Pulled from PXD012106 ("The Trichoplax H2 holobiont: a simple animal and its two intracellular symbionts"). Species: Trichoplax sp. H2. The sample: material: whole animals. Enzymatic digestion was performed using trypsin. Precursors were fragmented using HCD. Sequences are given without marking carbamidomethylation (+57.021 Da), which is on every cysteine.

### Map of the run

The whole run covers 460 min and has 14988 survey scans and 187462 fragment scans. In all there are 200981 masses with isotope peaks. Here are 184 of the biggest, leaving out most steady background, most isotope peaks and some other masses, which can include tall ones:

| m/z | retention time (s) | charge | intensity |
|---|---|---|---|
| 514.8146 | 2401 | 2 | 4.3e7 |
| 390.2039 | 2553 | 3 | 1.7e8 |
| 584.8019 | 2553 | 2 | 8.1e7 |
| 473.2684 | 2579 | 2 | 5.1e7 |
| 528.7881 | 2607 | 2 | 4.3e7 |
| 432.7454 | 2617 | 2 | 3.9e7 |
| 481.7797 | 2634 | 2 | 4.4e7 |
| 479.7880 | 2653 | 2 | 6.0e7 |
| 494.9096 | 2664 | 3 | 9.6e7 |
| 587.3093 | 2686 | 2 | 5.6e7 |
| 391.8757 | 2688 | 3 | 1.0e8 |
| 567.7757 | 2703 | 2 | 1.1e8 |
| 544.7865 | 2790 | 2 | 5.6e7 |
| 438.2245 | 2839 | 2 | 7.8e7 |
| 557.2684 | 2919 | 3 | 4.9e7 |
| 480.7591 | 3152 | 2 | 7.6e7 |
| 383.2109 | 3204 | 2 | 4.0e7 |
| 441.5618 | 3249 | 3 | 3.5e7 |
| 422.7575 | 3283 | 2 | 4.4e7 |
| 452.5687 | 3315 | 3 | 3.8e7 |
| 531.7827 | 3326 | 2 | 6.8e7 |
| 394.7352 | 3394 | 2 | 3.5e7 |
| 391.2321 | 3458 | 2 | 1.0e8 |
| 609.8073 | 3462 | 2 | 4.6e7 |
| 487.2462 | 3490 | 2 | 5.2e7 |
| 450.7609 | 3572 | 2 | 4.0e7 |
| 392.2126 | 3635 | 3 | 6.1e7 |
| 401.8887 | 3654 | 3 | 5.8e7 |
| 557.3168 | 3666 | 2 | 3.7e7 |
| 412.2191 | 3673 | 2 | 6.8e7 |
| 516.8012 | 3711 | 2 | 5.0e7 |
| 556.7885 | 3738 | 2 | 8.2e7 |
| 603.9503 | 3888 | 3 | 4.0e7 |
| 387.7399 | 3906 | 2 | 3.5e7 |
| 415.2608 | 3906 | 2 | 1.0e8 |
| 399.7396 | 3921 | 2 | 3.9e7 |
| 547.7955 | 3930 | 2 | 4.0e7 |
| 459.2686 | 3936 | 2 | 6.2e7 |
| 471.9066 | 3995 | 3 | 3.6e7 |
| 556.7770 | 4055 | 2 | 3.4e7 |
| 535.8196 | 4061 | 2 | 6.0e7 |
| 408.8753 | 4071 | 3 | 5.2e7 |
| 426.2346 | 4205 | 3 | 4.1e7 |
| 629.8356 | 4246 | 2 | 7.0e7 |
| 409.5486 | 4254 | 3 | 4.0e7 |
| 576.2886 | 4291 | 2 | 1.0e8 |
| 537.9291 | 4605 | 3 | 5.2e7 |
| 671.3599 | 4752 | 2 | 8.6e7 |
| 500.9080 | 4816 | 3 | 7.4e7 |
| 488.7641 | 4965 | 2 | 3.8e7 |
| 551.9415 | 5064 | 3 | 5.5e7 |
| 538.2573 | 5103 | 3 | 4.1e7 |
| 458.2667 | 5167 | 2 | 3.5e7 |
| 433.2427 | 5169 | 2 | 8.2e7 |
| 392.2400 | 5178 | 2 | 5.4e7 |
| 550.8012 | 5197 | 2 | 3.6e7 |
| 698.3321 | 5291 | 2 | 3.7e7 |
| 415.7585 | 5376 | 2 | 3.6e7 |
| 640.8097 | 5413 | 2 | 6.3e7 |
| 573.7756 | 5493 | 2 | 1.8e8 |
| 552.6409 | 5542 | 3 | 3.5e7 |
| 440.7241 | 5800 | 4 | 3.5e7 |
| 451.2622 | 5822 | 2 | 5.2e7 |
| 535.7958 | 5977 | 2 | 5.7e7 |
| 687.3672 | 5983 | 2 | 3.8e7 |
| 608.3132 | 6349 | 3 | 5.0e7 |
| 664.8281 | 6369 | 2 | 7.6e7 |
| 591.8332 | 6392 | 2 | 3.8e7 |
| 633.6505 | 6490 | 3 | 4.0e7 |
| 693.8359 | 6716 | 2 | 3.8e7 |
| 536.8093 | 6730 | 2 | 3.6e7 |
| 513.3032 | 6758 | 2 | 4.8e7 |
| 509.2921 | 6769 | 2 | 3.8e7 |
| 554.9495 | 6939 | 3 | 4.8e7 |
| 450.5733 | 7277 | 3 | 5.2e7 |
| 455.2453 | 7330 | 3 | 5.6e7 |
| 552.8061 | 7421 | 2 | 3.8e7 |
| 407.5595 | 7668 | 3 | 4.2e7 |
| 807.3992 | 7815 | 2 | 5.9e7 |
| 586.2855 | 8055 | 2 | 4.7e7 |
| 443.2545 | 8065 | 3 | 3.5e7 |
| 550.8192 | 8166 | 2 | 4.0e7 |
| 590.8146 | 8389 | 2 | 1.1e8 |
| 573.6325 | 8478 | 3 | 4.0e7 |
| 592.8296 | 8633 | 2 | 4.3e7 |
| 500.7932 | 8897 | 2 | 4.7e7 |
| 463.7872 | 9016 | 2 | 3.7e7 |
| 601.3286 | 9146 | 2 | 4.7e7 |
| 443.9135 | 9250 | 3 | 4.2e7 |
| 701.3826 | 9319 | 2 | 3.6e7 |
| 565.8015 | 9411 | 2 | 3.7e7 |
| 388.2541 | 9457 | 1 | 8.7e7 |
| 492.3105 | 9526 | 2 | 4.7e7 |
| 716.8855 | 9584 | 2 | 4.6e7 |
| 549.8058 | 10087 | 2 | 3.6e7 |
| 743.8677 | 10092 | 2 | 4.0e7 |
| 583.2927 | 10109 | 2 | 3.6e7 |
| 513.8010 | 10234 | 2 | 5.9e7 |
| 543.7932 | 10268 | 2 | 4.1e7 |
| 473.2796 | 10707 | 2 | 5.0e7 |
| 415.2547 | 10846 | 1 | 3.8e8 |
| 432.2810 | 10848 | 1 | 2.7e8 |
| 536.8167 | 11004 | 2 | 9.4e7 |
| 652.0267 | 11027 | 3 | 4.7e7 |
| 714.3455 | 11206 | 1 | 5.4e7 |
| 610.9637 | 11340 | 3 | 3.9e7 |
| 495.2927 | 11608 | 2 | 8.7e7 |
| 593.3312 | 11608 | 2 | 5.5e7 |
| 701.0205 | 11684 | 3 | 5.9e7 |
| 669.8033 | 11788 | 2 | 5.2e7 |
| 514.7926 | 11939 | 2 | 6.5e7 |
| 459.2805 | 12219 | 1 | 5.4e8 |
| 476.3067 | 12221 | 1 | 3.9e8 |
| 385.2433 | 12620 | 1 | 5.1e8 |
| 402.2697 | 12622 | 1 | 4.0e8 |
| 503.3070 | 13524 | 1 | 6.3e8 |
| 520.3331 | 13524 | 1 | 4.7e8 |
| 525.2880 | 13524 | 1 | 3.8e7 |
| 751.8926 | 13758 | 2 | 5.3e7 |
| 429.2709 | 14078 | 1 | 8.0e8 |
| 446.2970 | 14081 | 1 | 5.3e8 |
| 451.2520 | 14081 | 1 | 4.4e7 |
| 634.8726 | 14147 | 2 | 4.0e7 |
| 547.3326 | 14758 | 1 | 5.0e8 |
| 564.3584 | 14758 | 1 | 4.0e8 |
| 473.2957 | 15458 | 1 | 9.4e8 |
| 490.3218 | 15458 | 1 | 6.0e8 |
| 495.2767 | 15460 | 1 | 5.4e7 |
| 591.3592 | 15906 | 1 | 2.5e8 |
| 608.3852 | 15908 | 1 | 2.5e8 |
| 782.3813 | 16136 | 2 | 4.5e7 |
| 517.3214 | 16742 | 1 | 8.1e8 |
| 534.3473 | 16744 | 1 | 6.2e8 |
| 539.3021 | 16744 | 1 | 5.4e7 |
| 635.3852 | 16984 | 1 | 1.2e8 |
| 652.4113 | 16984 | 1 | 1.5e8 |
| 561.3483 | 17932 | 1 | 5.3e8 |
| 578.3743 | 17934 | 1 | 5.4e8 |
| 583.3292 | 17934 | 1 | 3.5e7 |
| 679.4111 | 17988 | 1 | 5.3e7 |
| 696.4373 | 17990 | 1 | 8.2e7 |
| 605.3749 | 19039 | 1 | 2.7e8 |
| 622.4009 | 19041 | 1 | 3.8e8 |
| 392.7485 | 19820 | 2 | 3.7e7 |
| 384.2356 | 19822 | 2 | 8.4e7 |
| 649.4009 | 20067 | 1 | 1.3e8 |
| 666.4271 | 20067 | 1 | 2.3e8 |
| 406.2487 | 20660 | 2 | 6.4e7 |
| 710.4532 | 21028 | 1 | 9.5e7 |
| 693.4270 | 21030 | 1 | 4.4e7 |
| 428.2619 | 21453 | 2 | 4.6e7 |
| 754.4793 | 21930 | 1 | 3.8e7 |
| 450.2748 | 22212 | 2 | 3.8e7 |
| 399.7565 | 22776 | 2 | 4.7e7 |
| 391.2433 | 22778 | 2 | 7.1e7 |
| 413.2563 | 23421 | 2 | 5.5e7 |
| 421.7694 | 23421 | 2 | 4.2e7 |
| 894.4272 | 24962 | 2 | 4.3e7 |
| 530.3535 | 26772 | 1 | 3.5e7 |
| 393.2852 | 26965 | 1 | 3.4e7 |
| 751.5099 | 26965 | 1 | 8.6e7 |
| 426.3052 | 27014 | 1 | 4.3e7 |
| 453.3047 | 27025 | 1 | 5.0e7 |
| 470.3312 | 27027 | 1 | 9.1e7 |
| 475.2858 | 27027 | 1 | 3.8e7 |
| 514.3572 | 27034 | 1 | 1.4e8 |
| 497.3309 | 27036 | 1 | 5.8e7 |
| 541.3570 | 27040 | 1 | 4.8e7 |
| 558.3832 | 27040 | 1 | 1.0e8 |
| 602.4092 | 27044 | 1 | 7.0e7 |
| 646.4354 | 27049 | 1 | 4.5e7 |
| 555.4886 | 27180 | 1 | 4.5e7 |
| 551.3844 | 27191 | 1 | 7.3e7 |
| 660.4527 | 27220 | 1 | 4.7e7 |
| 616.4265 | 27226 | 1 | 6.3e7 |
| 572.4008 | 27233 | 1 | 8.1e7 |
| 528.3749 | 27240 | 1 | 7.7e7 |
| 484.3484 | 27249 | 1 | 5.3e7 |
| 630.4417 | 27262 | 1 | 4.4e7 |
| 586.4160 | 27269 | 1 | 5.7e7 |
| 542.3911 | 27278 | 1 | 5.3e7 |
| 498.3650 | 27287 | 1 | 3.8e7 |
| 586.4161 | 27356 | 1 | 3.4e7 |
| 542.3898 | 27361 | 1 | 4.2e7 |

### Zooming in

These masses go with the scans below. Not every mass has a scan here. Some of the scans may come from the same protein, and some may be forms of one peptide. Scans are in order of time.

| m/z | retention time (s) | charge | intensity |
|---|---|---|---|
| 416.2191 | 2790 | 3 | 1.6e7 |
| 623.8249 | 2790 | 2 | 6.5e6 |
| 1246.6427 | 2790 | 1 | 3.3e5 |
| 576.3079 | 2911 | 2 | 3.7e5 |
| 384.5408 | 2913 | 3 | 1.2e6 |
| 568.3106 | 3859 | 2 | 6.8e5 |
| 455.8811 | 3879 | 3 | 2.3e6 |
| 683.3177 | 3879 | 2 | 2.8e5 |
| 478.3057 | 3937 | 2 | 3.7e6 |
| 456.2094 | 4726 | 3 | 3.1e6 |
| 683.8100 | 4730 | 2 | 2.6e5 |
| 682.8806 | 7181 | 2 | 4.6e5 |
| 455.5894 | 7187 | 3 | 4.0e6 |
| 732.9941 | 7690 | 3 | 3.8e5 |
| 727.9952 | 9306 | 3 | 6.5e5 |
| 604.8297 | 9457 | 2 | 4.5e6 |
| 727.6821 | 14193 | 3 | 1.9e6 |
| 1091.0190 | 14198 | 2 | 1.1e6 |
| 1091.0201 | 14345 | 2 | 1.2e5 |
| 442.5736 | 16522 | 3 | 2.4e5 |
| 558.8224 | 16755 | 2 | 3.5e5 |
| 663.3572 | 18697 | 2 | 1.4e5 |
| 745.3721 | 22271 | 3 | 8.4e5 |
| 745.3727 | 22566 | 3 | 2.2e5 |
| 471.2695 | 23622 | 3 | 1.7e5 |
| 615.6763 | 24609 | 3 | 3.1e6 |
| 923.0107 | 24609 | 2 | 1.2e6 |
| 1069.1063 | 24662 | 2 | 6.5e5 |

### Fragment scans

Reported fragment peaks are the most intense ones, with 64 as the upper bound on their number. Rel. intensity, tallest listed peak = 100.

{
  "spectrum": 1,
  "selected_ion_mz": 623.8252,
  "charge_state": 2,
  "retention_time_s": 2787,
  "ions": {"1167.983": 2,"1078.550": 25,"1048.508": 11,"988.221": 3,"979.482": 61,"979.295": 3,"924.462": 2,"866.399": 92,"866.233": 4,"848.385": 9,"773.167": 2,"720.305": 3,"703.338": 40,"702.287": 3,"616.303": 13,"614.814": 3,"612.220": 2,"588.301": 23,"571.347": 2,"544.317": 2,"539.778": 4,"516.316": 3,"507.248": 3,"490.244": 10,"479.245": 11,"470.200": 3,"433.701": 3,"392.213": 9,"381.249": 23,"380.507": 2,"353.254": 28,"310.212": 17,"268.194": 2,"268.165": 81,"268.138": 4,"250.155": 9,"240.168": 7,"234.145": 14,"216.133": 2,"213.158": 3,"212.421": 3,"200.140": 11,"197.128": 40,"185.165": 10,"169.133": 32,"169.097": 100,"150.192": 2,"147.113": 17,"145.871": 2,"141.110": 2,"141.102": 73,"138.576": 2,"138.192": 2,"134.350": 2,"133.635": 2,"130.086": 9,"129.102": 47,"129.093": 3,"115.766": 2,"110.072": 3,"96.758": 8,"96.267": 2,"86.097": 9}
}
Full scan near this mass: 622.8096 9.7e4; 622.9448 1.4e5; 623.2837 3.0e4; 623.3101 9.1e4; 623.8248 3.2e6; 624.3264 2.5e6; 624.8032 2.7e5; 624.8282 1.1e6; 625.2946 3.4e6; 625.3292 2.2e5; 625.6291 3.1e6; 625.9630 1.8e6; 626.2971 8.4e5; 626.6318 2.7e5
Best match: APVIYSHSSASK - 0.99
Marked peaks:
  147.113 y1 +K
  234.145 y2 +S
  392.213 y4 +SA
  479.245 y5 +S
  616.303 y6 +H
  703.338 y7 +S
  866.399 y8 +Y
  433.701 y8++
  979.482 y9 +I
  490.244 y9++
  1078.550 y10 +V
  539.778 y10++
  588.301 y11++ +P
  169.097 b2 +AP
  268.165 b3 +V
  381.249 b4 +I
  544.317 b5 +Y
  129.102 y1-H2O
  130.086 y1-NH3
  216.133 y2-H2O
  848.385 y8-H2O
  250.155 b3-H2O
  924.462 b9-H2O
  141.102 a2
  240.168 a3
  353.254 a4
  516.316 a5
  614.814 precursor-H2O++
  169.133 internal PV-CO
  185.165 internal VI-CO
  197.128 internal PV
  213.158 internal VI
  310.212 internal PVI
  86.097 imm L/I
  110.072 imm H

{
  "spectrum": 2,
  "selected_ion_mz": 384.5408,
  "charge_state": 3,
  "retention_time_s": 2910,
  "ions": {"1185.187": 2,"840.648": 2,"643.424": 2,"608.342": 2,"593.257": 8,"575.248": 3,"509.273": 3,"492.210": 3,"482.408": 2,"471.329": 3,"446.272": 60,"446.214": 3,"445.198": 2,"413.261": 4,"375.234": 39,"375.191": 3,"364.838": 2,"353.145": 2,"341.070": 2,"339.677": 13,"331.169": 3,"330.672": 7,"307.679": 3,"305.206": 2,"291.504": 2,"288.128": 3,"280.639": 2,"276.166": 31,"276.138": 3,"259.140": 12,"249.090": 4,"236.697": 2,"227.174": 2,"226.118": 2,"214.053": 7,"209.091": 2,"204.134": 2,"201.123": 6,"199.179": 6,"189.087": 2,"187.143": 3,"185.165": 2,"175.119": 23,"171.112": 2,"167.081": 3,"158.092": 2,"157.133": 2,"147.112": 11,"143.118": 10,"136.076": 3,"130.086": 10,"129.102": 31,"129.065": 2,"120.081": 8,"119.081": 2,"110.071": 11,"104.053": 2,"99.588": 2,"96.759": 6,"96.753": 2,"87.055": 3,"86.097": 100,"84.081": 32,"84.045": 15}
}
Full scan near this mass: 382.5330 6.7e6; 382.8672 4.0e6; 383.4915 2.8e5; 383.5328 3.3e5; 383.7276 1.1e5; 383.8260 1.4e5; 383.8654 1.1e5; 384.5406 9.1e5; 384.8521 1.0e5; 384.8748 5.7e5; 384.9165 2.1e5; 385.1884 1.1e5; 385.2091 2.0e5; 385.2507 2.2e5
Best match: TM[Oxidation]KDTLAVTR - 0.99
Marked peaks:
  175.119 y1 +R
  276.166 y2 +T
  375.234 y3 +V
  446.272 y4 +A
  249.090 b2 +TM[Oxidation]
  492.210 b4 +KD
  593.257 b5 +T
  158.092 y1-NH3
  259.140 y2-NH3
  575.248 b5-H2O
  288.128 b5-H2O++
  143.118 internal AV-CO
  171.112 internal AV
  201.123 internal VT
  276.138 internal M[Oxidation]K
  84.081 imm K-NH3
  86.097 imm L/I
  104.053 imm M

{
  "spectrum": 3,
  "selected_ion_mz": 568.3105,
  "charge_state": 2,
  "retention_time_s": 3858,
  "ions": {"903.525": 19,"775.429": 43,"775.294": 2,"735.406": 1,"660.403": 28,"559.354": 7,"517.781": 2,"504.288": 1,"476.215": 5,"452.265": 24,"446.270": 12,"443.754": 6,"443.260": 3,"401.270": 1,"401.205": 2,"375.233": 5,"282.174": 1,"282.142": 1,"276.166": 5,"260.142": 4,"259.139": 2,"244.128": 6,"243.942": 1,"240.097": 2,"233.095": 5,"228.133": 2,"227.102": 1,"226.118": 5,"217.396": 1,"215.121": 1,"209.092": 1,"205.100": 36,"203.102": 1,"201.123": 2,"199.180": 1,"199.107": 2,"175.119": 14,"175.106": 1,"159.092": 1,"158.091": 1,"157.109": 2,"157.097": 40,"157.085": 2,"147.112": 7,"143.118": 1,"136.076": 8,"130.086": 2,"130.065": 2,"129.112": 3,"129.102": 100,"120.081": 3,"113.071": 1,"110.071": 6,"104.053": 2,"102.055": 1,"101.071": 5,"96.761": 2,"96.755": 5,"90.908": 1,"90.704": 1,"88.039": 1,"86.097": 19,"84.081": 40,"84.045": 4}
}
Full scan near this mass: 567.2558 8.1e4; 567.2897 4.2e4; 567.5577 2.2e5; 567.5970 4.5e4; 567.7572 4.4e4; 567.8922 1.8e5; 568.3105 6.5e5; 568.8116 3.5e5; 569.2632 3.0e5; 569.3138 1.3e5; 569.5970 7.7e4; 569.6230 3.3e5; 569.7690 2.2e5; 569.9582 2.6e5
Compared with scan 2, this peptide measures about 15.99 Da lighter. The peaks in common include that scan's y1, y2, y3 and y4. Shifted by that mass: that scan's b2 to 233.095, b4 to 476.215.
Best match: TMKDTLAVTR - 0.99
Marked peaks:
  175.119 y1 +R
  276.166 y2 +T
  375.233 y3 +V
  446.270 y4 +A
  559.354 y5 +L
  660.403 y6 +T
  775.429 y7 +D
  903.525 y8 +K
  452.265 y8++
  517.781 y9++ +M
  233.095 b2 +TM
  476.215 b4 +KD
  157.109 y1-H2O
  158.091 y1-NH3
  259.139 y2-NH3
  443.260 y8-H2O++
  443.754 y8-NH3++
  205.100 a2
  201.123 internal VT
  244.128 internal KD
  260.142 internal MK
  401.205 internal DTLA
  84.081 imm K-NH3
  86.097 imm L/I
  88.039 imm D
  104.053 imm M
  129.112 imm R

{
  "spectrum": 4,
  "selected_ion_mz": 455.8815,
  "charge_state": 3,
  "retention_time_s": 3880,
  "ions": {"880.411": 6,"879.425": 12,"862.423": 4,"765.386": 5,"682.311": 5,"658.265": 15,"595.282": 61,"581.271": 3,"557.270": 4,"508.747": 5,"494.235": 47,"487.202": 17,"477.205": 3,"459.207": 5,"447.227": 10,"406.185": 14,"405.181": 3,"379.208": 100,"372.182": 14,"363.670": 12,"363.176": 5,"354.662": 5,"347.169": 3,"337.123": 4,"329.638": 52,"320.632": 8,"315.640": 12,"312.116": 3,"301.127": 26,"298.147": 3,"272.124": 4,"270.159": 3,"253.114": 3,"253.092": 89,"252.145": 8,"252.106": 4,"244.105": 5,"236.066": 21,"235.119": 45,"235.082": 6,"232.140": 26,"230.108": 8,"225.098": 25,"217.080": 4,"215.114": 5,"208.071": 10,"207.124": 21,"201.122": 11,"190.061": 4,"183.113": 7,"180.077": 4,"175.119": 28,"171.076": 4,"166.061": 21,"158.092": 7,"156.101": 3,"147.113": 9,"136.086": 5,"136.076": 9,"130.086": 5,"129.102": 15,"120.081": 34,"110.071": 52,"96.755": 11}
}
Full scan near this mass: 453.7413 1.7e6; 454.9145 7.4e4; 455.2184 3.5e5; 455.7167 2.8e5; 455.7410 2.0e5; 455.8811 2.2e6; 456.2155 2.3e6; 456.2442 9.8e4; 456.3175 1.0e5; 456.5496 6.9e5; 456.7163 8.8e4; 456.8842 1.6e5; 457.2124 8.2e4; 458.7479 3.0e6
Best match: DHPHNGLTDFGR - 0.99
Marked peaks:
  175.119 y1 +R
  232.140 y2 +G
  379.208 y3 +F
  494.235 y4 +D
  595.282 y5 +T
  298.147 y5++
  765.386 y7 +GL
  879.425 y8 +N
  508.747 y9++ +H
  557.270 y10++ +P
  253.092 b2 +DH
  487.202 b4 +PH
  244.105 b4++
  301.127 b5++ +N
  658.265 b6 +G
  329.638 b6++
  158.092 y1-NH3
  215.114 y2-NH3
  477.205 y4-NH3
  235.082 b2-H2O
  320.632 b6-H2O++
  225.098 a2
  459.207 a4
  207.124 internal HP-CO
  217.080 internal TD
  235.119 internal HP
  252.106 internal HN
  406.185 internal PHNG
  110.071 imm H
  120.081 imm F

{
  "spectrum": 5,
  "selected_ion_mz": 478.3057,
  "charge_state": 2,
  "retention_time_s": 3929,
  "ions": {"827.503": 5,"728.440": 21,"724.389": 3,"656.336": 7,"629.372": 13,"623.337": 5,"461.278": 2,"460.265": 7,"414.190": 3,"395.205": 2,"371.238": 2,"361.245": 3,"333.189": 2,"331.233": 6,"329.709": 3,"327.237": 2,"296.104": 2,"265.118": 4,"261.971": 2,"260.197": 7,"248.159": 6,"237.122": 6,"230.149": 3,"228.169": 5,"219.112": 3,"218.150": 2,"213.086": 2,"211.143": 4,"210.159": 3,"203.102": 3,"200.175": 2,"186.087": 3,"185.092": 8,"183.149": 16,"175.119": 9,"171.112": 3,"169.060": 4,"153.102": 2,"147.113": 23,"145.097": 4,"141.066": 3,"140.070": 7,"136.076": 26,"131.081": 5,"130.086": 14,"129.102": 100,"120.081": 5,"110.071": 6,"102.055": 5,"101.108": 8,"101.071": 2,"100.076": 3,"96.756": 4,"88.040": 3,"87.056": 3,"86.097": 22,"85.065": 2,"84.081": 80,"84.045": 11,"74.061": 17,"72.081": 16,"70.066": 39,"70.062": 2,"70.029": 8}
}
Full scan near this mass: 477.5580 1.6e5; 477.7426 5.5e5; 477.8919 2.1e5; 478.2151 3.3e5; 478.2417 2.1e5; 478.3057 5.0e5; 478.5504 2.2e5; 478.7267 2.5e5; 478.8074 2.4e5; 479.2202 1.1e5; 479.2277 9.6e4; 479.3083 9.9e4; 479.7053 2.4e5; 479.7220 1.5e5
Best match: KVVGGNLLR - 0.98
Marked peaks:
  175.119 y1 +R
  629.372 y6
  728.440 y7 +V
  827.503 y8 +V
  228.169 b2 +KV
  327.237 b3 +V
  210.159 b2-H2O
  211.143 b2-NH3
  101.108 a1
  200.175 a2
  72.081 imm V
  84.081 imm K-NH3
  86.097 imm L/I
  87.056 imm N

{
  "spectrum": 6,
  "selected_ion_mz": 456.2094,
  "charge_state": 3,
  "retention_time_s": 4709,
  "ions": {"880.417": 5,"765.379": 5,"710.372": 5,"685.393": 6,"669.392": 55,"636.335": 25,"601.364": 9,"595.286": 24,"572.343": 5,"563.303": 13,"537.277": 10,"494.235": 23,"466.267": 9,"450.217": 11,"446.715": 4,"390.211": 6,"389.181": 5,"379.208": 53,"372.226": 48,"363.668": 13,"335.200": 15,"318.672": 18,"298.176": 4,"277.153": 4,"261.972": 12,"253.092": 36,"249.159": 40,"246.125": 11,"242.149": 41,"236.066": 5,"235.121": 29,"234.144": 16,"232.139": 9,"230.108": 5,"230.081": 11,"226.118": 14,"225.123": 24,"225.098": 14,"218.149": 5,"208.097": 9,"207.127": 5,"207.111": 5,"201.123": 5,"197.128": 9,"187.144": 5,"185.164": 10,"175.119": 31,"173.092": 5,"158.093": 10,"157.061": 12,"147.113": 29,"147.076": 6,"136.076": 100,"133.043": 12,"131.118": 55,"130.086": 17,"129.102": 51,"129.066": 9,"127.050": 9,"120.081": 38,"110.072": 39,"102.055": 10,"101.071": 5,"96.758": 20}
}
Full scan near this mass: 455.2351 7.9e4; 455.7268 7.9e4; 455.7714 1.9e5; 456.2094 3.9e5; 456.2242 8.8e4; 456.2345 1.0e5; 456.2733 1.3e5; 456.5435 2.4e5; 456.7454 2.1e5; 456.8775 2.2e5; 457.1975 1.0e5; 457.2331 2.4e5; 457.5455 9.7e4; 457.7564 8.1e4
Compared with scan 4, this peptide measures about 0.98 Da heavier. Recurring here: that scan's b2, y1, y2, y3, y4, y5 and y7. Moved by the same mass: scan 4's y8 to 880.417.
Best match: DHPHN[Deamidated]GLTDFGR - 0.98
Marked peaks:
  175.119 y1 +R
  232.139 y2 +G
  379.208 y3 +F
  494.235 y4 +D
  595.286 y5 +T
  765.379 y7 +GL
  880.417 y8 +N[Deamidated]
  253.092 b2 +DH
  127.050 b2++
  158.093 y1-NH3
  225.098 a2
  110.072 imm H
  120.081 imm F

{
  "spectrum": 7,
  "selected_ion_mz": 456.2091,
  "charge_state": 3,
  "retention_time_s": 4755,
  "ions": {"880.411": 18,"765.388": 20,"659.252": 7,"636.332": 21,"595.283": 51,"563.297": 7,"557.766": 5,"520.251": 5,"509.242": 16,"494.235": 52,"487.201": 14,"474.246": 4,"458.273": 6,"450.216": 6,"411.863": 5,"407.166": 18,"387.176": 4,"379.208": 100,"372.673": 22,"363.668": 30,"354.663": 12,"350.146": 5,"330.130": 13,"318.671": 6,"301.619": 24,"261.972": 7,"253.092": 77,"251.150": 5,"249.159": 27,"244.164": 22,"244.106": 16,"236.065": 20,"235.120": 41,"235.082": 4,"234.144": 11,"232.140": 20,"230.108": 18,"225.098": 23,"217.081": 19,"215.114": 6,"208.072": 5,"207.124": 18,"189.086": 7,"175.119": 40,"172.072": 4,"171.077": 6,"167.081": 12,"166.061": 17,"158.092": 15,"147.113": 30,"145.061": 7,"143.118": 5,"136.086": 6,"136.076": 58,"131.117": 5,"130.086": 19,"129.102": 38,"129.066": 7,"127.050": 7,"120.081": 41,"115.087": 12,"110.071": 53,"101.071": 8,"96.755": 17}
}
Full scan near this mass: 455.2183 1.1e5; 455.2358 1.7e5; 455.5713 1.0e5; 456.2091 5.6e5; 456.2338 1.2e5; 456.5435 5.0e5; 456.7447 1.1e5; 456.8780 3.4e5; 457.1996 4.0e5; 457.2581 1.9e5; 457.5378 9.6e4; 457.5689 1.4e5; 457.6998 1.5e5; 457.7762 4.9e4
The same precursor as scan 6. Shared peaks include scan 6's b2++, y1, y2, y3, y4, y5, y7 and y8.
Best match: DHPHN[Deamidated]GLTDFGR - 0.99
Marked peaks:
  175.119 y1 +R
  232.140 y2 +G
  379.208 y3 +F
  494.235 y4 +D
  595.283 y5 +T
  765.388 y7 +GL
  880.411 y8 +N[Deamidated]
  509.242 y9++ +H
  557.766 y10++ +P
  253.092 b2 +DH
  127.050 b2++
  350.146 b3 +P
  487.201 b4 +H
  244.106 b4++
  301.619 b5++ +N[Deamidated]
  659.252 b6 +G
  330.130 b6++
  158.092 y1-NH3
  215.114 y2-NH3
  235.082 b2-H2O
  225.098 a2
  189.086 internal TD-CO
  207.124 internal HP-CO
  217.081 internal TD
  235.120 internal HP
  407.166 internal PHN[Deamidated]G
  520.251 internal PHN[Deamidated]GL
  110.071 imm H
  120.081 imm F

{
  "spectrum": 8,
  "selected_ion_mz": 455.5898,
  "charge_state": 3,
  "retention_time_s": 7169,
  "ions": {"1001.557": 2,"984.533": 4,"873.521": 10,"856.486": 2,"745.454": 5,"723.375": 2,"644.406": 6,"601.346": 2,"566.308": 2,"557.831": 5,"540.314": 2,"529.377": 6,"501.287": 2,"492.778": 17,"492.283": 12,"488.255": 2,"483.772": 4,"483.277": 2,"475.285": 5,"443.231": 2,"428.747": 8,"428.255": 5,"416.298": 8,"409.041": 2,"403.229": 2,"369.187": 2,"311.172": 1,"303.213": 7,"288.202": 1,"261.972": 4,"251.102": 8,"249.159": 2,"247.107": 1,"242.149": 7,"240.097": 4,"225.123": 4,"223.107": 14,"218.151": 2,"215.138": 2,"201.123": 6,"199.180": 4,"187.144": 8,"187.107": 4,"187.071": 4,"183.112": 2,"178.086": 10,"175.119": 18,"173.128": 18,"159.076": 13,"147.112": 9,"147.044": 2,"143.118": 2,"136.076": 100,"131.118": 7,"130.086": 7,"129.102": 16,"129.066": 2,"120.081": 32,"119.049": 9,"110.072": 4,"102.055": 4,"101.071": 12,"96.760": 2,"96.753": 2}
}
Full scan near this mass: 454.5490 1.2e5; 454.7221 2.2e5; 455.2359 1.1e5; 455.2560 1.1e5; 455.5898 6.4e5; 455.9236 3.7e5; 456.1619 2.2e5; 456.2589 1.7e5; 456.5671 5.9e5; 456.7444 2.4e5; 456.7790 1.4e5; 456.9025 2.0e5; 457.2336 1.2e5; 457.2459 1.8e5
Best match: YSLQQTDLIKR - 0.99
Marked peaks:
  175.119 y1 +R
  303.213 y2 +K
  416.298 y3 +I
  529.377 y4 +L
  644.406 y5 +D
  745.454 y6 +T
  873.521 y7 +Q
  1001.557 y8 +Q
  501.287 y8++
  557.831 y9++ +L
  601.346 y10++ +S
  251.102 b2 +YS
  856.486 y7-NH3
  428.255 y7-H2O++
  428.747 y7-NH3++
  984.533 y8-NH3
  492.283 y8-H2O++
  492.778 y8-NH3++
  223.107 a2
  173.128 internal SL-CO
  183.112 internal SL-H2O
  201.123 internal SL
  242.149 internal LQ
  101.071 imm Q
  136.076 imm Y

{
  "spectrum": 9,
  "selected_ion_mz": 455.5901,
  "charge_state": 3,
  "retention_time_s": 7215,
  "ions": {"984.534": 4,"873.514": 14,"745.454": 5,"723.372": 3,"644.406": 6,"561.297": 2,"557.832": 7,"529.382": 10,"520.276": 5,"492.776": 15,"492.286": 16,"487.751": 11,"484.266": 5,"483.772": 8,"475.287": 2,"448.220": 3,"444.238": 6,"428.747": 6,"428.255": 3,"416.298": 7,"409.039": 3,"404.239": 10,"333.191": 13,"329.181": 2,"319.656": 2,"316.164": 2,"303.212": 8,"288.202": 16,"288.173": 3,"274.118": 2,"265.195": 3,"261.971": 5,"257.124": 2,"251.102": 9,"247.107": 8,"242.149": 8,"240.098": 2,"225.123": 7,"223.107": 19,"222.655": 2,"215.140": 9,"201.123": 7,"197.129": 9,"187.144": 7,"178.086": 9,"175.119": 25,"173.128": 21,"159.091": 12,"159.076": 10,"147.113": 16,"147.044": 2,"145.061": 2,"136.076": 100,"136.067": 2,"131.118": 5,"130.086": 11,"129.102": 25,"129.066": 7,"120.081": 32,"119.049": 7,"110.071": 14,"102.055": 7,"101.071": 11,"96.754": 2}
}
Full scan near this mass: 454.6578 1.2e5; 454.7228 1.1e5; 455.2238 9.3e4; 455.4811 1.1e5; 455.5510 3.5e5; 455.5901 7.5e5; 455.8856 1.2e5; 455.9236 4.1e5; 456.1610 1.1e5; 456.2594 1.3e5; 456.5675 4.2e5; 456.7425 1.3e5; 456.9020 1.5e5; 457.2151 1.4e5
Same precursor as scan 8. Recurring here: that scan's y1, y2, y3, y4, y5, y6, y7 and y9++.
Best match: YSLQQTDLIKR - 0.99
Marked peaks:
  175.119 y1 +R
  303.212 y2 +K
  416.298 y3 +I
  529.382 y4 +L
  265.195 y4++
  644.406 y5 +D
  745.454 y6 +T
  873.514 y7 +Q
  557.832 y9++ +LQ
  251.102 b2 +YS
  428.255 y7-H2O++
  428.747 y7-NH3++
  492.286 y8-H2O++
  492.776 y8-NH3++
  223.107 a2
  173.128 internal SL-CO
  201.123 internal SL
  242.149 internal LQ
  257.124 internal QQ
  329.181 internal SLQ
  101.071 imm Q
  136.076 imm Y

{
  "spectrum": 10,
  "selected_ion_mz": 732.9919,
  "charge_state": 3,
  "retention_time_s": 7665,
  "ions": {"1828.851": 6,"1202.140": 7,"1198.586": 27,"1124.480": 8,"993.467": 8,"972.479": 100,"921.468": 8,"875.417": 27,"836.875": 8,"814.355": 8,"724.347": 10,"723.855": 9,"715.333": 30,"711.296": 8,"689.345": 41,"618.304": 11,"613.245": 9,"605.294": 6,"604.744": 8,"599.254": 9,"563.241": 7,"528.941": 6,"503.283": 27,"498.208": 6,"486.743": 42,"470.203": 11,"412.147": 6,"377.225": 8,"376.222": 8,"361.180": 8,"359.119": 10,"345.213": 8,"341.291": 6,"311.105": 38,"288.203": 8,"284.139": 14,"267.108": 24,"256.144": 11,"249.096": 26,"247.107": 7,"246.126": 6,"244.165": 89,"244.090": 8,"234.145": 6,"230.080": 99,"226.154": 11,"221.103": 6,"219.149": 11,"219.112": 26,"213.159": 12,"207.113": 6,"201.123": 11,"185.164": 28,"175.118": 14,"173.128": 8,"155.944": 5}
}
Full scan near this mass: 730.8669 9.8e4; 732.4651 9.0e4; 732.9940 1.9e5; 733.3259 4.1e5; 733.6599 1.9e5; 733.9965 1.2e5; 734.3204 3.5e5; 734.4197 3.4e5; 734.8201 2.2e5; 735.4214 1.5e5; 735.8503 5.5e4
Best match: YM[Oxidation]TLTHSCNTPWADSATPK - 0.99
Marked peaks:
  244.165 y2 +PK
  345.213 y3 +T
  503.283 y5 +SA
  618.304 y6 +D
  689.345 y7 +A
  875.417 y8 +W
  972.479 y9 +P
  486.743 y9++
  836.875 y15++
  311.105 b2 +YM[Oxidation]
  412.147 b3 +T
  613.245 b10++
  226.154 y2-H2O
  247.107 b2-CH4SO
  604.744 b10-NH3++
  256.144 internal PW-CO
  284.139 internal PW
  470.203 internal PWAD

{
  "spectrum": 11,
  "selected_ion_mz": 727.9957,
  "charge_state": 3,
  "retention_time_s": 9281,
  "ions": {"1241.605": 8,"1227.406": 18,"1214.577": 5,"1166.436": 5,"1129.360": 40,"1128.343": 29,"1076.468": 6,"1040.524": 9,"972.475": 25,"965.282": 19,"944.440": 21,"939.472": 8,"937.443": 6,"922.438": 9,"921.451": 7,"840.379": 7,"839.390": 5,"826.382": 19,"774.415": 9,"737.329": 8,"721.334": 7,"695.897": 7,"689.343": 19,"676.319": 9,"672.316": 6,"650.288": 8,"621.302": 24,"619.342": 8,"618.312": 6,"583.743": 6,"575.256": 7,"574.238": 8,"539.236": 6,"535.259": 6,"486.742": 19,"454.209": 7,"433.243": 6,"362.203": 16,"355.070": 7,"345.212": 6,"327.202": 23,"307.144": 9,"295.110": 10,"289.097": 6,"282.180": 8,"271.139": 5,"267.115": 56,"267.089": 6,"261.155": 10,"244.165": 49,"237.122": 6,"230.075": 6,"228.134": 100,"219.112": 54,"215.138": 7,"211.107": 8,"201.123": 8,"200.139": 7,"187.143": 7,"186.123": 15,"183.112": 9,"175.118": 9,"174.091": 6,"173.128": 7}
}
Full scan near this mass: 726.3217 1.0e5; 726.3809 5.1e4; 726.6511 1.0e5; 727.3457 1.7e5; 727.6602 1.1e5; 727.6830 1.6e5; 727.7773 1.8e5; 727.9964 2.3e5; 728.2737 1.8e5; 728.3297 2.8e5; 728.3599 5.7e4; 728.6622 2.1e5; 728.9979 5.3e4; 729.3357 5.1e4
Best match: YMTLTHSCNTPWADSATPK as its M+1 isotope - 0.70 / YMTLTHSCN[Deamidated]TPWADSATPK - 0.15
Deamidation and a 13C precursor both add about 1 Da.
Marked peaks, assuming the first:
  244.165 y2 +PK
  345.212 y3 +T
  618.312 y6 +DSA
  689.343 y7 +A
  972.475 y9 +PW
  486.742 y9++
  295.110 b2 +YM
  327.202 y3-H2O
  672.316 y7-NH3
  267.115 a2

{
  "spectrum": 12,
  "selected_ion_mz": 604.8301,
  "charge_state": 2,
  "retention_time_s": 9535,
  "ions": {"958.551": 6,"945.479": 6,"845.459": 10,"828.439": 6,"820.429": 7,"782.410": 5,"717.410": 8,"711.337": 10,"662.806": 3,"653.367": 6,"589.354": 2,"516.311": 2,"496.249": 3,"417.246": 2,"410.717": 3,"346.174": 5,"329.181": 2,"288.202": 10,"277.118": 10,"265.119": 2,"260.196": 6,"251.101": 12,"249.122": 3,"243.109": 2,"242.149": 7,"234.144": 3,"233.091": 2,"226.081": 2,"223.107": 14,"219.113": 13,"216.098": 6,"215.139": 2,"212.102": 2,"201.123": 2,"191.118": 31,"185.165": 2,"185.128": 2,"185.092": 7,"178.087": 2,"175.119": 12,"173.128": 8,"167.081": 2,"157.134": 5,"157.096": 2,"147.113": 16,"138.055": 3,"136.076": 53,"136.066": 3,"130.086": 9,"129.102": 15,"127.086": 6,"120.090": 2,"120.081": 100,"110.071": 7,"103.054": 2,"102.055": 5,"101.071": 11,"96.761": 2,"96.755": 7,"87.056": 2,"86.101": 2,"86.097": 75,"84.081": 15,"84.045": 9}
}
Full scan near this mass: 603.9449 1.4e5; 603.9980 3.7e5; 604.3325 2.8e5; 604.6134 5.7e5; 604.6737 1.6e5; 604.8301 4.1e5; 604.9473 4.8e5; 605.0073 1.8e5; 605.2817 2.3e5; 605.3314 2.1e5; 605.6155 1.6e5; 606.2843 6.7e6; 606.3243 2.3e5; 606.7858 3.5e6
Against scan 8, this peptide measures about 156.10 Da lighter. Shared peaks include that scan's b2. Shifted by that mass: that scan's y2 to 147.113 (y1 here), y3 to 260.196 (y2 here), y6 to 589.354 (y5 here), y7 to 717.410 (y6 here), y8 to 845.459 (y7 here).
Best match: YSLQQTDLIK - 0.99
Marked peaks:
  147.113 y1 +K
  260.196 y2 +I
  589.354 y5 +TDL
  717.410 y6 +Q
  845.459 y7 +Q
  958.551 y8 +L
  251.101 b2 +YS
  129.102 y1-H2O
  130.086 y1-NH3
  828.439 y7-NH3
  233.091 b2-H2O
  346.174 b3-H2O
  223.107 a2
  329.181 internal SLQ
  84.045 imm Q-NH3
  84.081 imm K-NH3
  86.097 imm L/I
  101.071 imm Q
  136.076 imm Y
Probable co-eluting peptide: FAGDPSYEYEHVEIR, 3+, precursor 604.61. Ions: y1 175.119, b2 219.113, y2 288.202, y3 417.246, y4 516.311, y5 653.367, y6 782.410, y7 945.479

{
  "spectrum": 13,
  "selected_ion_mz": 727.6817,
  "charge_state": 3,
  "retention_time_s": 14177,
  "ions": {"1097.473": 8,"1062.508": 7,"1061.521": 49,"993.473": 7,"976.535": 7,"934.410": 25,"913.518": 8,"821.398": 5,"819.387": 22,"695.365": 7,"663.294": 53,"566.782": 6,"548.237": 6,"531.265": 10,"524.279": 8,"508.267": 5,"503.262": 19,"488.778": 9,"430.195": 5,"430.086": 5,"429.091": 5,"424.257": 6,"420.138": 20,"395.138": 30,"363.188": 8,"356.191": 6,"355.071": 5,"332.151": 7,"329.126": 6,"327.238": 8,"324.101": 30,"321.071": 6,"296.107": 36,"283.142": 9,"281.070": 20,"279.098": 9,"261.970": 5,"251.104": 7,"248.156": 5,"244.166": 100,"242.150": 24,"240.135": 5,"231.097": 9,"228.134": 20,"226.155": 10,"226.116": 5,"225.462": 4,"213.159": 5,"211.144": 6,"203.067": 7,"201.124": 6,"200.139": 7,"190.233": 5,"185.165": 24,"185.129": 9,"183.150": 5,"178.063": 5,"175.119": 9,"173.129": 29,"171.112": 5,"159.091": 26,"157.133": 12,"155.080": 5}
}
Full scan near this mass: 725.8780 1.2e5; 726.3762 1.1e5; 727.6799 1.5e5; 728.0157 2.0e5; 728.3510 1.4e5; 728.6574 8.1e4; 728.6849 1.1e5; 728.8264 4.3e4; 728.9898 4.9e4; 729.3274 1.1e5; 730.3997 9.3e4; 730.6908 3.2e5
Best match: IAGINSVGLGSDYDGVCCVPK - 0.90
Marked peaks:
  244.166 y2 +PK
  503.262 y4 +CV
  663.294 y5 +C
  332.151 y5++
  819.387 y7 +GV
  934.410 y8 +D
  1097.473 y9 +Y
  185.129 b2 +IA
  242.150 b3 +G
  226.155 y2-H2O
  695.365 b8-NH3
  157.133 a2
  228.134 internal GLG
  356.191 internal AGIN
  420.138 internal VCC

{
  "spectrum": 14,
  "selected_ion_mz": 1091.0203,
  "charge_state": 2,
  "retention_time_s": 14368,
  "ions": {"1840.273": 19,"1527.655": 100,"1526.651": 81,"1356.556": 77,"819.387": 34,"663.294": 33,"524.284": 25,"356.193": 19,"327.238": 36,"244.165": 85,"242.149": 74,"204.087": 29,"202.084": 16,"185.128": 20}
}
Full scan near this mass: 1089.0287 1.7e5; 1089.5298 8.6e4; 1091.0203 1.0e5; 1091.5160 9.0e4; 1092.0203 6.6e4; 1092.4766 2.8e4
The same neutral mass as scan 13, in a different charge state, but 3 min later. Shared peaks include that scan's b2, b3, y2, y5 and y7.
Best match: IAGINSVGLGSDYDGVCCVPK - 0.90
Marked peaks:
  244.165 y2 +PK
  663.294 y5 +CCV
  819.387 y7 +GV
  1356.556 y12
  1526.651 y14 +GL
  185.128 b2 +IA
  242.149 b3 +G
  202.084 internal NS
  356.193 internal AGIN
  1527.655 y14 iso1

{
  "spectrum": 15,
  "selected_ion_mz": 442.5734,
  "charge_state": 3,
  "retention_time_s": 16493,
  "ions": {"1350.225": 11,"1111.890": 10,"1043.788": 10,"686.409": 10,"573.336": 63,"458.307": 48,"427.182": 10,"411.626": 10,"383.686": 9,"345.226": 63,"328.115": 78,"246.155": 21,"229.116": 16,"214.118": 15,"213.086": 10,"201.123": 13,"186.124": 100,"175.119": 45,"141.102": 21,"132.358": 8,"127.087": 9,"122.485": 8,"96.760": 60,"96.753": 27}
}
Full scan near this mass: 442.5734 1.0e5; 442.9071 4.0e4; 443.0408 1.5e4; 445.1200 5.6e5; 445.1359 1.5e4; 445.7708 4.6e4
Best match: NVPDDVLDLVAR - 0.99
Marked peaks:
  175.119 y1 +R
  246.155 y2 +A
  345.226 y3 +V
  458.307 y4 +L
  573.336 y5 +D
  214.118 b2 +NV
  186.124 a2
  201.123 internal LD-CO
  213.086 internal PD
  229.116 internal LD
  328.115 internal PDD
  427.182 internal VPDD

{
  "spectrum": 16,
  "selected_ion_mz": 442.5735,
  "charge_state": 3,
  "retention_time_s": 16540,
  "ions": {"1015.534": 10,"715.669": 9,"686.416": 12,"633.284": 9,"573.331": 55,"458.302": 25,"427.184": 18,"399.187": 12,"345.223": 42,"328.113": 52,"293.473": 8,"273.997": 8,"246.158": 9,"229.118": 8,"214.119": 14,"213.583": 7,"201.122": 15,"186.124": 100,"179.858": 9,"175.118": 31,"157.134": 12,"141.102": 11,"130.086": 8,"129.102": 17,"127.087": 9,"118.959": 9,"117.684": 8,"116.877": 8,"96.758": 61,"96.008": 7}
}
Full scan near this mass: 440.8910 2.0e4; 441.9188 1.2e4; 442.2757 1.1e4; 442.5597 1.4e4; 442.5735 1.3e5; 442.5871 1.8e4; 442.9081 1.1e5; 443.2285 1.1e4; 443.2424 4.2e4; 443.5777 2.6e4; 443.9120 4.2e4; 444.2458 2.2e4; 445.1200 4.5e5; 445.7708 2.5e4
Same precursor as scan 15. Recurring here: scan 15's b2, y1, y2, y3, y4 and y5.
Best match: NVPDDVLDLVAR - 0.99
Marked peaks:
  175.118 y1 +R
  246.158 y2 +A
  345.223 y3 +V
  458.302 y4 +L
  573.331 y5 +D
  686.416 y6 +L
  1015.534 y9 +DDV
  214.119 b2 +NV
  186.124 a2
  201.122 internal LD-CO
  229.118 internal LD
  328.113 internal PDD

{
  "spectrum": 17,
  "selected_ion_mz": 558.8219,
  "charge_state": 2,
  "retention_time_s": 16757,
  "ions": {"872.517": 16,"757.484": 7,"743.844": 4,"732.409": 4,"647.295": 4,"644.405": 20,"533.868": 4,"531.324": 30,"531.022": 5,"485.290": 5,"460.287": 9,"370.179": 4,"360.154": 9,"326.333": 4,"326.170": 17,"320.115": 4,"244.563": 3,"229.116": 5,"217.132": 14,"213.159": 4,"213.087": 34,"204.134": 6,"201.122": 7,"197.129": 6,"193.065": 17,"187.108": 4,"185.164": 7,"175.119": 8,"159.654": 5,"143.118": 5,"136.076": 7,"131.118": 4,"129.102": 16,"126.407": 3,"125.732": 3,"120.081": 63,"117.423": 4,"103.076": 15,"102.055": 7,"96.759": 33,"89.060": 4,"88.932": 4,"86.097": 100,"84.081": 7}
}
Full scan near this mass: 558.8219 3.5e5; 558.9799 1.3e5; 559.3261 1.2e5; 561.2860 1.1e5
Best match: FPDLIATLAR - 0.99
Marked peaks:
  175.119 y1 +R
  460.287 y4 +TLA
  531.324 y5 +A
  644.405 y6 +I
  757.484 y7 +L
  872.517 y8 +D
  485.290 y9++ +P
  360.154 b3 +FPD
  217.132 a2
  201.122 internal DL-CO
  213.087 internal PD
  229.116 internal DL
  326.170 internal PDL
  86.097 imm L/I
  120.081 imm F

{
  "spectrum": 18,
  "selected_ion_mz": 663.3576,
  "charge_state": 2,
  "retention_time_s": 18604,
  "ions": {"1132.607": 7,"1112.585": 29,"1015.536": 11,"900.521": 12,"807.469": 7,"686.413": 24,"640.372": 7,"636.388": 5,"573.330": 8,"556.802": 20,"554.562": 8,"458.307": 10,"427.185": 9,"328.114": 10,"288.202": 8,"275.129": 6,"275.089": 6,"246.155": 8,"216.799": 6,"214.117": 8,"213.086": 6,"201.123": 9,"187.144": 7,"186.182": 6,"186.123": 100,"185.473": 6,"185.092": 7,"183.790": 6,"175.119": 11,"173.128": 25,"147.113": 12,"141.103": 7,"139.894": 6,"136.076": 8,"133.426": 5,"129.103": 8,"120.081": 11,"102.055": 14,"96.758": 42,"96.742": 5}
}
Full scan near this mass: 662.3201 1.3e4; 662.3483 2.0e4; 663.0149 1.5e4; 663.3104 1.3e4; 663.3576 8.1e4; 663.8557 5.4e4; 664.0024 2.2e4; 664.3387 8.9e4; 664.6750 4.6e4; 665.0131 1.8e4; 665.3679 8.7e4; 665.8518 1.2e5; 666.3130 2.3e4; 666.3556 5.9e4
Same neutral mass as scan 16, in a different charge state, but 34 min later. The peaks in common include that scan's b2, y1, y2, y4, y5, y6 and y9.
Best match: NVPDDVLDLVAR - 0.99
Marked peaks:
  175.119 y1 +R
  246.155 y2 +A
  458.307 y4 +LV
  573.330 y5 +D
  686.413 y6 +L
  900.521 y8 +DV
  1015.536 y9 +D
  1112.585 y10 +P
  556.802 y10++
  214.117 b2 +NV
  186.123 a2
  185.092 internal PD-CO
  213.086 internal PD
  328.114 internal PDD

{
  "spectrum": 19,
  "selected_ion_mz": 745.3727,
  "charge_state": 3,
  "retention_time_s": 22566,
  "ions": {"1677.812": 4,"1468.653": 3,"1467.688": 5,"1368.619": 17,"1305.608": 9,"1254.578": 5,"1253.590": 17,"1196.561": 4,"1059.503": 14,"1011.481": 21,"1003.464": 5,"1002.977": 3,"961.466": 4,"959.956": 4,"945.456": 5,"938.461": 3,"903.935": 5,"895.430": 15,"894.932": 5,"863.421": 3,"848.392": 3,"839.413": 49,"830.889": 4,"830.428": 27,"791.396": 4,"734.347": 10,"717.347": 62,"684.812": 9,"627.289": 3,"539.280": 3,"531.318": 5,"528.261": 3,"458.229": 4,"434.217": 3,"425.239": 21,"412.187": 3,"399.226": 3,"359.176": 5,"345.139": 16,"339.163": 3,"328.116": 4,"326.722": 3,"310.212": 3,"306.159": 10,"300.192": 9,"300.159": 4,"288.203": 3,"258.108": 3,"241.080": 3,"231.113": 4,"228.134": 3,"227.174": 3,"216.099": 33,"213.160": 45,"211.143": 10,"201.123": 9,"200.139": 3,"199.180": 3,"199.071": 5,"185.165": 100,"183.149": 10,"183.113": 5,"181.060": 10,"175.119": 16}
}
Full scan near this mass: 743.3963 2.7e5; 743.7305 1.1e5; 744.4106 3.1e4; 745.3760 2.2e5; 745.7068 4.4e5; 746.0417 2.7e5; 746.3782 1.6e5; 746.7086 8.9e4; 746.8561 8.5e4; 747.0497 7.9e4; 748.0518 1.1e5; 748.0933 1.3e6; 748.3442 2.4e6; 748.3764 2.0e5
Best match: VLSQEPLVDGHNDLPWQMR - 0.99
Marked peaks:
  175.119 y1 +R
  306.159 y2 +M
  434.217 y3 +Q
  717.347 y5 +PW
  359.176 y5++
  830.428 y6 +L
  945.456 y7 +D
  1059.503 y8 +N
  1196.561 y9 +H
  1253.590 y10 +G
  627.289 y10++
  1368.619 y11 +D
  684.812 y11++
  1467.688 y12 +V
  734.347 y12++
  1677.812 y14 +PL
  839.413 y14++
  903.935 y15++ +E
  1011.481 y17++ +SQ
  213.160 b2 +VL
  300.192 b3 +S
  830.889 y14-NH3++
  894.932 y15-H2O++
  895.430 y15-NH3++
  1002.977 y17-NH3++
  539.280 b5-H2O
  185.165 a2
  183.113 internal LS-H2O
  183.149 internal PL-CO
  201.123 internal LS
  211.143 internal PL
  216.099 internal SQ
  258.108 internal QE
  310.212 internal PLV
  345.139 internal SQE
  425.239 internal PLVD

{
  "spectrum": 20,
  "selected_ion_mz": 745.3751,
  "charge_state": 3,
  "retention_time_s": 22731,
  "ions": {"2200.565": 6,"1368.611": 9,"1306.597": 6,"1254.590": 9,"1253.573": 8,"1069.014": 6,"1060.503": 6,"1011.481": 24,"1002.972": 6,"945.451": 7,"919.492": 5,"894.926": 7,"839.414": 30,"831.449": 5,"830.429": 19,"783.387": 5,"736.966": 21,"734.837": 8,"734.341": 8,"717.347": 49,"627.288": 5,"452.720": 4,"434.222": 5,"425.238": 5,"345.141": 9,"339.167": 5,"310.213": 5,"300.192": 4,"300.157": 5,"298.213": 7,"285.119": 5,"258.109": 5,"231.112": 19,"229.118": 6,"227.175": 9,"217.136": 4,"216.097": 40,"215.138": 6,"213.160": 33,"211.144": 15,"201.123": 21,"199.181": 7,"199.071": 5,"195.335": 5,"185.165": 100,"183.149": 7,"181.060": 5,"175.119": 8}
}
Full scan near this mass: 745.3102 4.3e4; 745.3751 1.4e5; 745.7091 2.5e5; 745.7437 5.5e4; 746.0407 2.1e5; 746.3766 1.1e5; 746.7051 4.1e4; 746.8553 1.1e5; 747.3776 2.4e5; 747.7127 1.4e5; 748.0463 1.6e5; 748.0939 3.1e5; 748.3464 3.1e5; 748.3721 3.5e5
Same precursor as scan 19, but 3 min later. Recurring here: scan 19's y6, y7, y10, y10++, y11, y12++, y14++ and y17++.
Best match: VLSQEPLVDGHNDLPWQMR - 0.99
Marked peaks:
  175.119 y1 +R
  434.222 y3 +QM
  717.347 y5 +PW
  830.429 y6 +L
  945.451 y7 +D
  1253.573 y10 +GHN
  627.288 y10++
  1368.611 y11 +D
  734.341 y12++ +V
  839.414 y14++ +PL
  1011.481 y17++ +SQE
  213.160 b2 +VL
  300.192 b3 +S
  894.926 y15-H2O++
  1002.972 y17-NH3++
  185.165 a2
  183.149 internal PL-CO
  201.123 internal LS
  211.144 internal PL
  216.097 internal SQ
  229.118 internal DL
  258.109 internal QE
  310.213 internal PLV
  345.141 internal SQE
  425.238 internal PLVD
  734.837 y12++ iso1

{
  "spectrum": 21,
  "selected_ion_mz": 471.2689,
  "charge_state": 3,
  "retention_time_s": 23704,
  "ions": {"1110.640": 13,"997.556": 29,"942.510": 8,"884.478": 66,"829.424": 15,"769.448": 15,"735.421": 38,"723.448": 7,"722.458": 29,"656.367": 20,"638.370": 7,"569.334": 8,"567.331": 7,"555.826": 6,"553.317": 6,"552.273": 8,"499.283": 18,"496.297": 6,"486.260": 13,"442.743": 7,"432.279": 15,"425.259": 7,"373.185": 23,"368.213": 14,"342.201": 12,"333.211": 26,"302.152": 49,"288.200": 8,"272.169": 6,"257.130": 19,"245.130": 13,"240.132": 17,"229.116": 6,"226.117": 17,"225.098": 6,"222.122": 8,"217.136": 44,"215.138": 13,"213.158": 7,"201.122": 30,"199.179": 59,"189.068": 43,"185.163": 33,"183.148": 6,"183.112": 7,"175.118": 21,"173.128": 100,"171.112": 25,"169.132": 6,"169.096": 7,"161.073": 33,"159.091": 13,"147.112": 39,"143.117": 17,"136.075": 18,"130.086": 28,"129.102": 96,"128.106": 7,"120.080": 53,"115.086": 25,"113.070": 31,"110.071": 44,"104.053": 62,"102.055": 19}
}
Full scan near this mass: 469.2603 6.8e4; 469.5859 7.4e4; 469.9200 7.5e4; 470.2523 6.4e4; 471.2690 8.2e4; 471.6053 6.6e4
Best match: IGMLIDLSHVSVK - 0.99
Marked peaks:
  147.112 y1 +K
  333.211 y3 +SV
  432.279 y4 +V
  569.334 y5 +H
  656.367 y6 +S
  769.448 y7 +L
  884.478 y8 +D
  442.743 y8++
  997.556 y9 +I
  499.283 y9++
  1110.640 y10 +L
  555.826 y10++
  171.112 b2 +IG
  302.152 b3 +M
  129.102 y1-H2O
  130.086 y1-NH3
  143.117 a2
  342.201 internal LID
  104.053 imm M
  110.071 imm H

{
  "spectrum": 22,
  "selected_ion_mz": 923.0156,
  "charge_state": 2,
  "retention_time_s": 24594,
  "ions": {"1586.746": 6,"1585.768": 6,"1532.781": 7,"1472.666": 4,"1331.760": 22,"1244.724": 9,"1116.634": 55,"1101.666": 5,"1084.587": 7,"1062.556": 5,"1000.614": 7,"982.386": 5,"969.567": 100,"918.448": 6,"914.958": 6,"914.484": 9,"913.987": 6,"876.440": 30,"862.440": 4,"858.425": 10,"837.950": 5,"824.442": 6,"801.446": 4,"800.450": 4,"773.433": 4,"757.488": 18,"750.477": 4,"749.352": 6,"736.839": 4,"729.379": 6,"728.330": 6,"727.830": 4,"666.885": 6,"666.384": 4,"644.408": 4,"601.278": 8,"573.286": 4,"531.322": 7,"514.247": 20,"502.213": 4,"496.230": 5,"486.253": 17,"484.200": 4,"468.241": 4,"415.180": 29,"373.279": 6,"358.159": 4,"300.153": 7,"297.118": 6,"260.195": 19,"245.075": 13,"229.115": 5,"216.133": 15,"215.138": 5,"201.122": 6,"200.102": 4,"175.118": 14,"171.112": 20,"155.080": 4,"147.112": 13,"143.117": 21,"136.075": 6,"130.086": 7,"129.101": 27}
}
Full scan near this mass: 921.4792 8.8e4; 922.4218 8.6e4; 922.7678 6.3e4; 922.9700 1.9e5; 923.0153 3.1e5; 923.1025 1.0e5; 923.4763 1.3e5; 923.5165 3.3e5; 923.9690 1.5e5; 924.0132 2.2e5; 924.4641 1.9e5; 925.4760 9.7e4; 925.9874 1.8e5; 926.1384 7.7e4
Compared with scan 17, this peptide measures about 728.39 Da heavier. Shared peaks include that scan's y1, y5, y6 and y7.
Best match: GLEDVSKFPDLIATLAR - 0.90
Marked peaks:
  175.118 y1 +R
  531.322 y5
  644.408 y6 +I
  757.488 y7 +L
  969.567 y9 +PD
  1116.634 y10 +F
  1244.724 y11 +K
  1331.760 y12 +S
  666.384 y12++
  773.433 y14++ +DV
  837.950 y15++ +E
  171.112 b2 +GL
  300.153 b3 +E
  415.180 b4 +D
  514.247 b5 +V
  601.278 b6 +S
  729.379 b7 +K
  876.440 b8 +F
  858.425 b8-H2O
  143.117 a2
  486.253 a5
  573.286 a6
  914.484 precursor-NH3++
  201.122 internal DL-CO
  215.138 internal TL
  216.133 internal SK
  229.115 internal DL
  245.075 internal ED
  358.159 internal LED
  666.885 y12++ iso1

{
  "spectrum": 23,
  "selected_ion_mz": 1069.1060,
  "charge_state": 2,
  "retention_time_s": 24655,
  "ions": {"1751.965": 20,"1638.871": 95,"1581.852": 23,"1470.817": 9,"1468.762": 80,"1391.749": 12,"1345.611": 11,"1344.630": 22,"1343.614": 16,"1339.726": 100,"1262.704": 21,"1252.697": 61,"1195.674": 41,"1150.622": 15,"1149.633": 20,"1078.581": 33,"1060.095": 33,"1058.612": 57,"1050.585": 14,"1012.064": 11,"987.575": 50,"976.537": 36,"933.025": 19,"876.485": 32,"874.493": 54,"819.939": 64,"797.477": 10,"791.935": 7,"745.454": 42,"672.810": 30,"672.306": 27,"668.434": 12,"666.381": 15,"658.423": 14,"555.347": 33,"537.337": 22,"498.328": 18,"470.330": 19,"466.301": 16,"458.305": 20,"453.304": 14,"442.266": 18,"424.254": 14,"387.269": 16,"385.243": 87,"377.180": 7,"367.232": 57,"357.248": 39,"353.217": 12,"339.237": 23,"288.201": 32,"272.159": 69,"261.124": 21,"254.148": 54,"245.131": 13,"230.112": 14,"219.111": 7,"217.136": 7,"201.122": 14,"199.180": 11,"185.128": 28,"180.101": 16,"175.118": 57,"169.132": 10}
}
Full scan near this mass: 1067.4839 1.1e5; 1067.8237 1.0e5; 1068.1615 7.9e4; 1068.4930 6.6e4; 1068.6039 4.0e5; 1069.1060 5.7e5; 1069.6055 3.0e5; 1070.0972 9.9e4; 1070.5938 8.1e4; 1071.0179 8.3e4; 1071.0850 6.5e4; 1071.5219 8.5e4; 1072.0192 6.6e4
Best match: IASLIGLESGHAIESSLAVLR as its M+1 isotope - 0.99
Marked peaks:
  175.118 y1 +R
  288.201 y2 +L
  387.269 y3 +V
  458.305 y4 +A
  658.423 y6 +SL
  745.454 y7 +S
  874.493 y8 +E
  987.575 y9 +I
  1058.612 y10 +A
  1195.674 y11 +H
  1252.697 y12 +G
  1339.726 y13 +S
  1468.762 y14 +E
  1581.852 y15 +L
  1638.871 y16 +G
  819.939 y16++
  1751.965 y17 +I
  876.485 y17++
  933.025 y18++ +L
  976.537 y19++ +S
  1012.064 y20++ +A
  185.128 b2 +IA
  272.159 b3 +S
  385.243 b4 +L
  498.328 b5 +I
  555.347 b6 +G
  668.434 b7 +L
  797.477 b8 +E
  1078.581 b11 +SGH
  1149.633 b12 +A
  1262.704 b13 +I
  1391.749 b14 +E
  254.148 b3-H2O
  367.232 b4-H2O
  537.337 b6-H2O
  357.248 a4
  470.330 a5
  1050.585 a11
  1060.095 precursor-NH3++
  201.122 internal SL

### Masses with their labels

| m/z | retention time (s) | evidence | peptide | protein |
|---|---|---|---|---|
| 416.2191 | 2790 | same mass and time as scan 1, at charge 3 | APVIYSHSSASK | Dipeptidase (B3RVF5) |
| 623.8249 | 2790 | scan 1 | APVIYSHSSASK | Dipeptidase (B3RVF5) |
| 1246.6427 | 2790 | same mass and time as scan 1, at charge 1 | APVIYSHSSASK | Dipeptidase (B3RVF5) |
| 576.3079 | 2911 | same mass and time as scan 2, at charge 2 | TM[Oxidation]KDTLAVTR | Dipeptidase (B3RVF5) |
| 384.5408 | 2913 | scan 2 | TM[Oxidation]KDTLAVTR | Dipeptidase (B3RVF5) |
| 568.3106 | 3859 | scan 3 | TMKDTLAVTR | Dipeptidase (B3RVF5) |
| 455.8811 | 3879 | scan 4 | DHPHNGLTDFGR | Dipeptidase (B3RVF5) |
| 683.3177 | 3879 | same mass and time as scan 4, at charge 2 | DHPHNGLTDFGR | Dipeptidase (B3RVF5) |
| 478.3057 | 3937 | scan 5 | KVVGGNLLR | Dipeptidase (B3RVF5) |
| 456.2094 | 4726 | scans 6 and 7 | DHPHN[Deamidated]GLTDFGR | Dipeptidase (B3RVF5) |
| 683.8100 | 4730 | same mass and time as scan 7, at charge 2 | DHPHN[Deamidated]GLTDFGR | Dipeptidase (B3RVF5) |
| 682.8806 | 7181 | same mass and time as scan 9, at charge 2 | YSLQQTDLIKR | Dipeptidase (B3RVF5) |
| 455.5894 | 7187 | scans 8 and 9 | YSLQQTDLIKR | Dipeptidase (B3RVF5) |
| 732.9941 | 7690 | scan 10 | YM[Oxidation]TLTHSCNTPWADSATPK | Dipeptidase (B3RVF5) |
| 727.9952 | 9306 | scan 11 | YMTLTHSCNTPWADSATPK as its M+1 isotope (uncertain) | Dipeptidase (B3RVF5) |
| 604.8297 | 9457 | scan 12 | YSLQQTDLIK | Dipeptidase (B3RVF5) |
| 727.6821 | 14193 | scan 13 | IAGINSVGLGSDYDGVCCVPK | Dipeptidase (B3RVF5) |
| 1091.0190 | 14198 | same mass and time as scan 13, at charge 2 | IAGINSVGLGSDYDGVCCVPK | Dipeptidase (B3RVF5) |
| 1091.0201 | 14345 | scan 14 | IAGINSVGLGSDYDGVCCVPK | Dipeptidase (B3RVF5) |
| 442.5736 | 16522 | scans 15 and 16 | NVPDDVLDLVAR | Dipeptidase (B3RVF5) |
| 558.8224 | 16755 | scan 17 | FPDLIATLAR | Dipeptidase (B3RVF5) |
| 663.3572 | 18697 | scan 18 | NVPDDVLDLVAR | Dipeptidase (B3RVF5) |
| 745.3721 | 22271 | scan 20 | VLSQEPLVDGHNDLPWQMR | Dipeptidase (B3RVF5) |
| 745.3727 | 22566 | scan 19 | VLSQEPLVDGHNDLPWQMR | Dipeptidase (B3RVF5) |
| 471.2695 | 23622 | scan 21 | IGMLIDLSHVSVK | Dipeptidase (B3RVF5) |
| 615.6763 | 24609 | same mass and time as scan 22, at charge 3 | GLEDVSKFPDLIATLAR | Dipeptidase (B3RVF5) |
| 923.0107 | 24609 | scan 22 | GLEDVSKFPDLIATLAR | Dipeptidase (B3RVF5) |
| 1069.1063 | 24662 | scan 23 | IASLIGLESGHAIESSLAVLR as its M+1 isotope | Dipeptidase (B3RVF5) |

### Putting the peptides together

- Scans 1, 2, 3, 4, 5, 6, 7, 8, 9, 10, 11, 12, 13, 14, 15, 16, 17, 18, 19, 20, 21, 22 and 23: 14 peptides of Dipeptidase (TRIADDRAFT_37552, B3RVF5, Trichoplax adhaerens). These scans cover residues 13-31, 85-95, 122-142, 151-181, 190-224, 231-242, 278-315 and 325-333 of its 371 residues.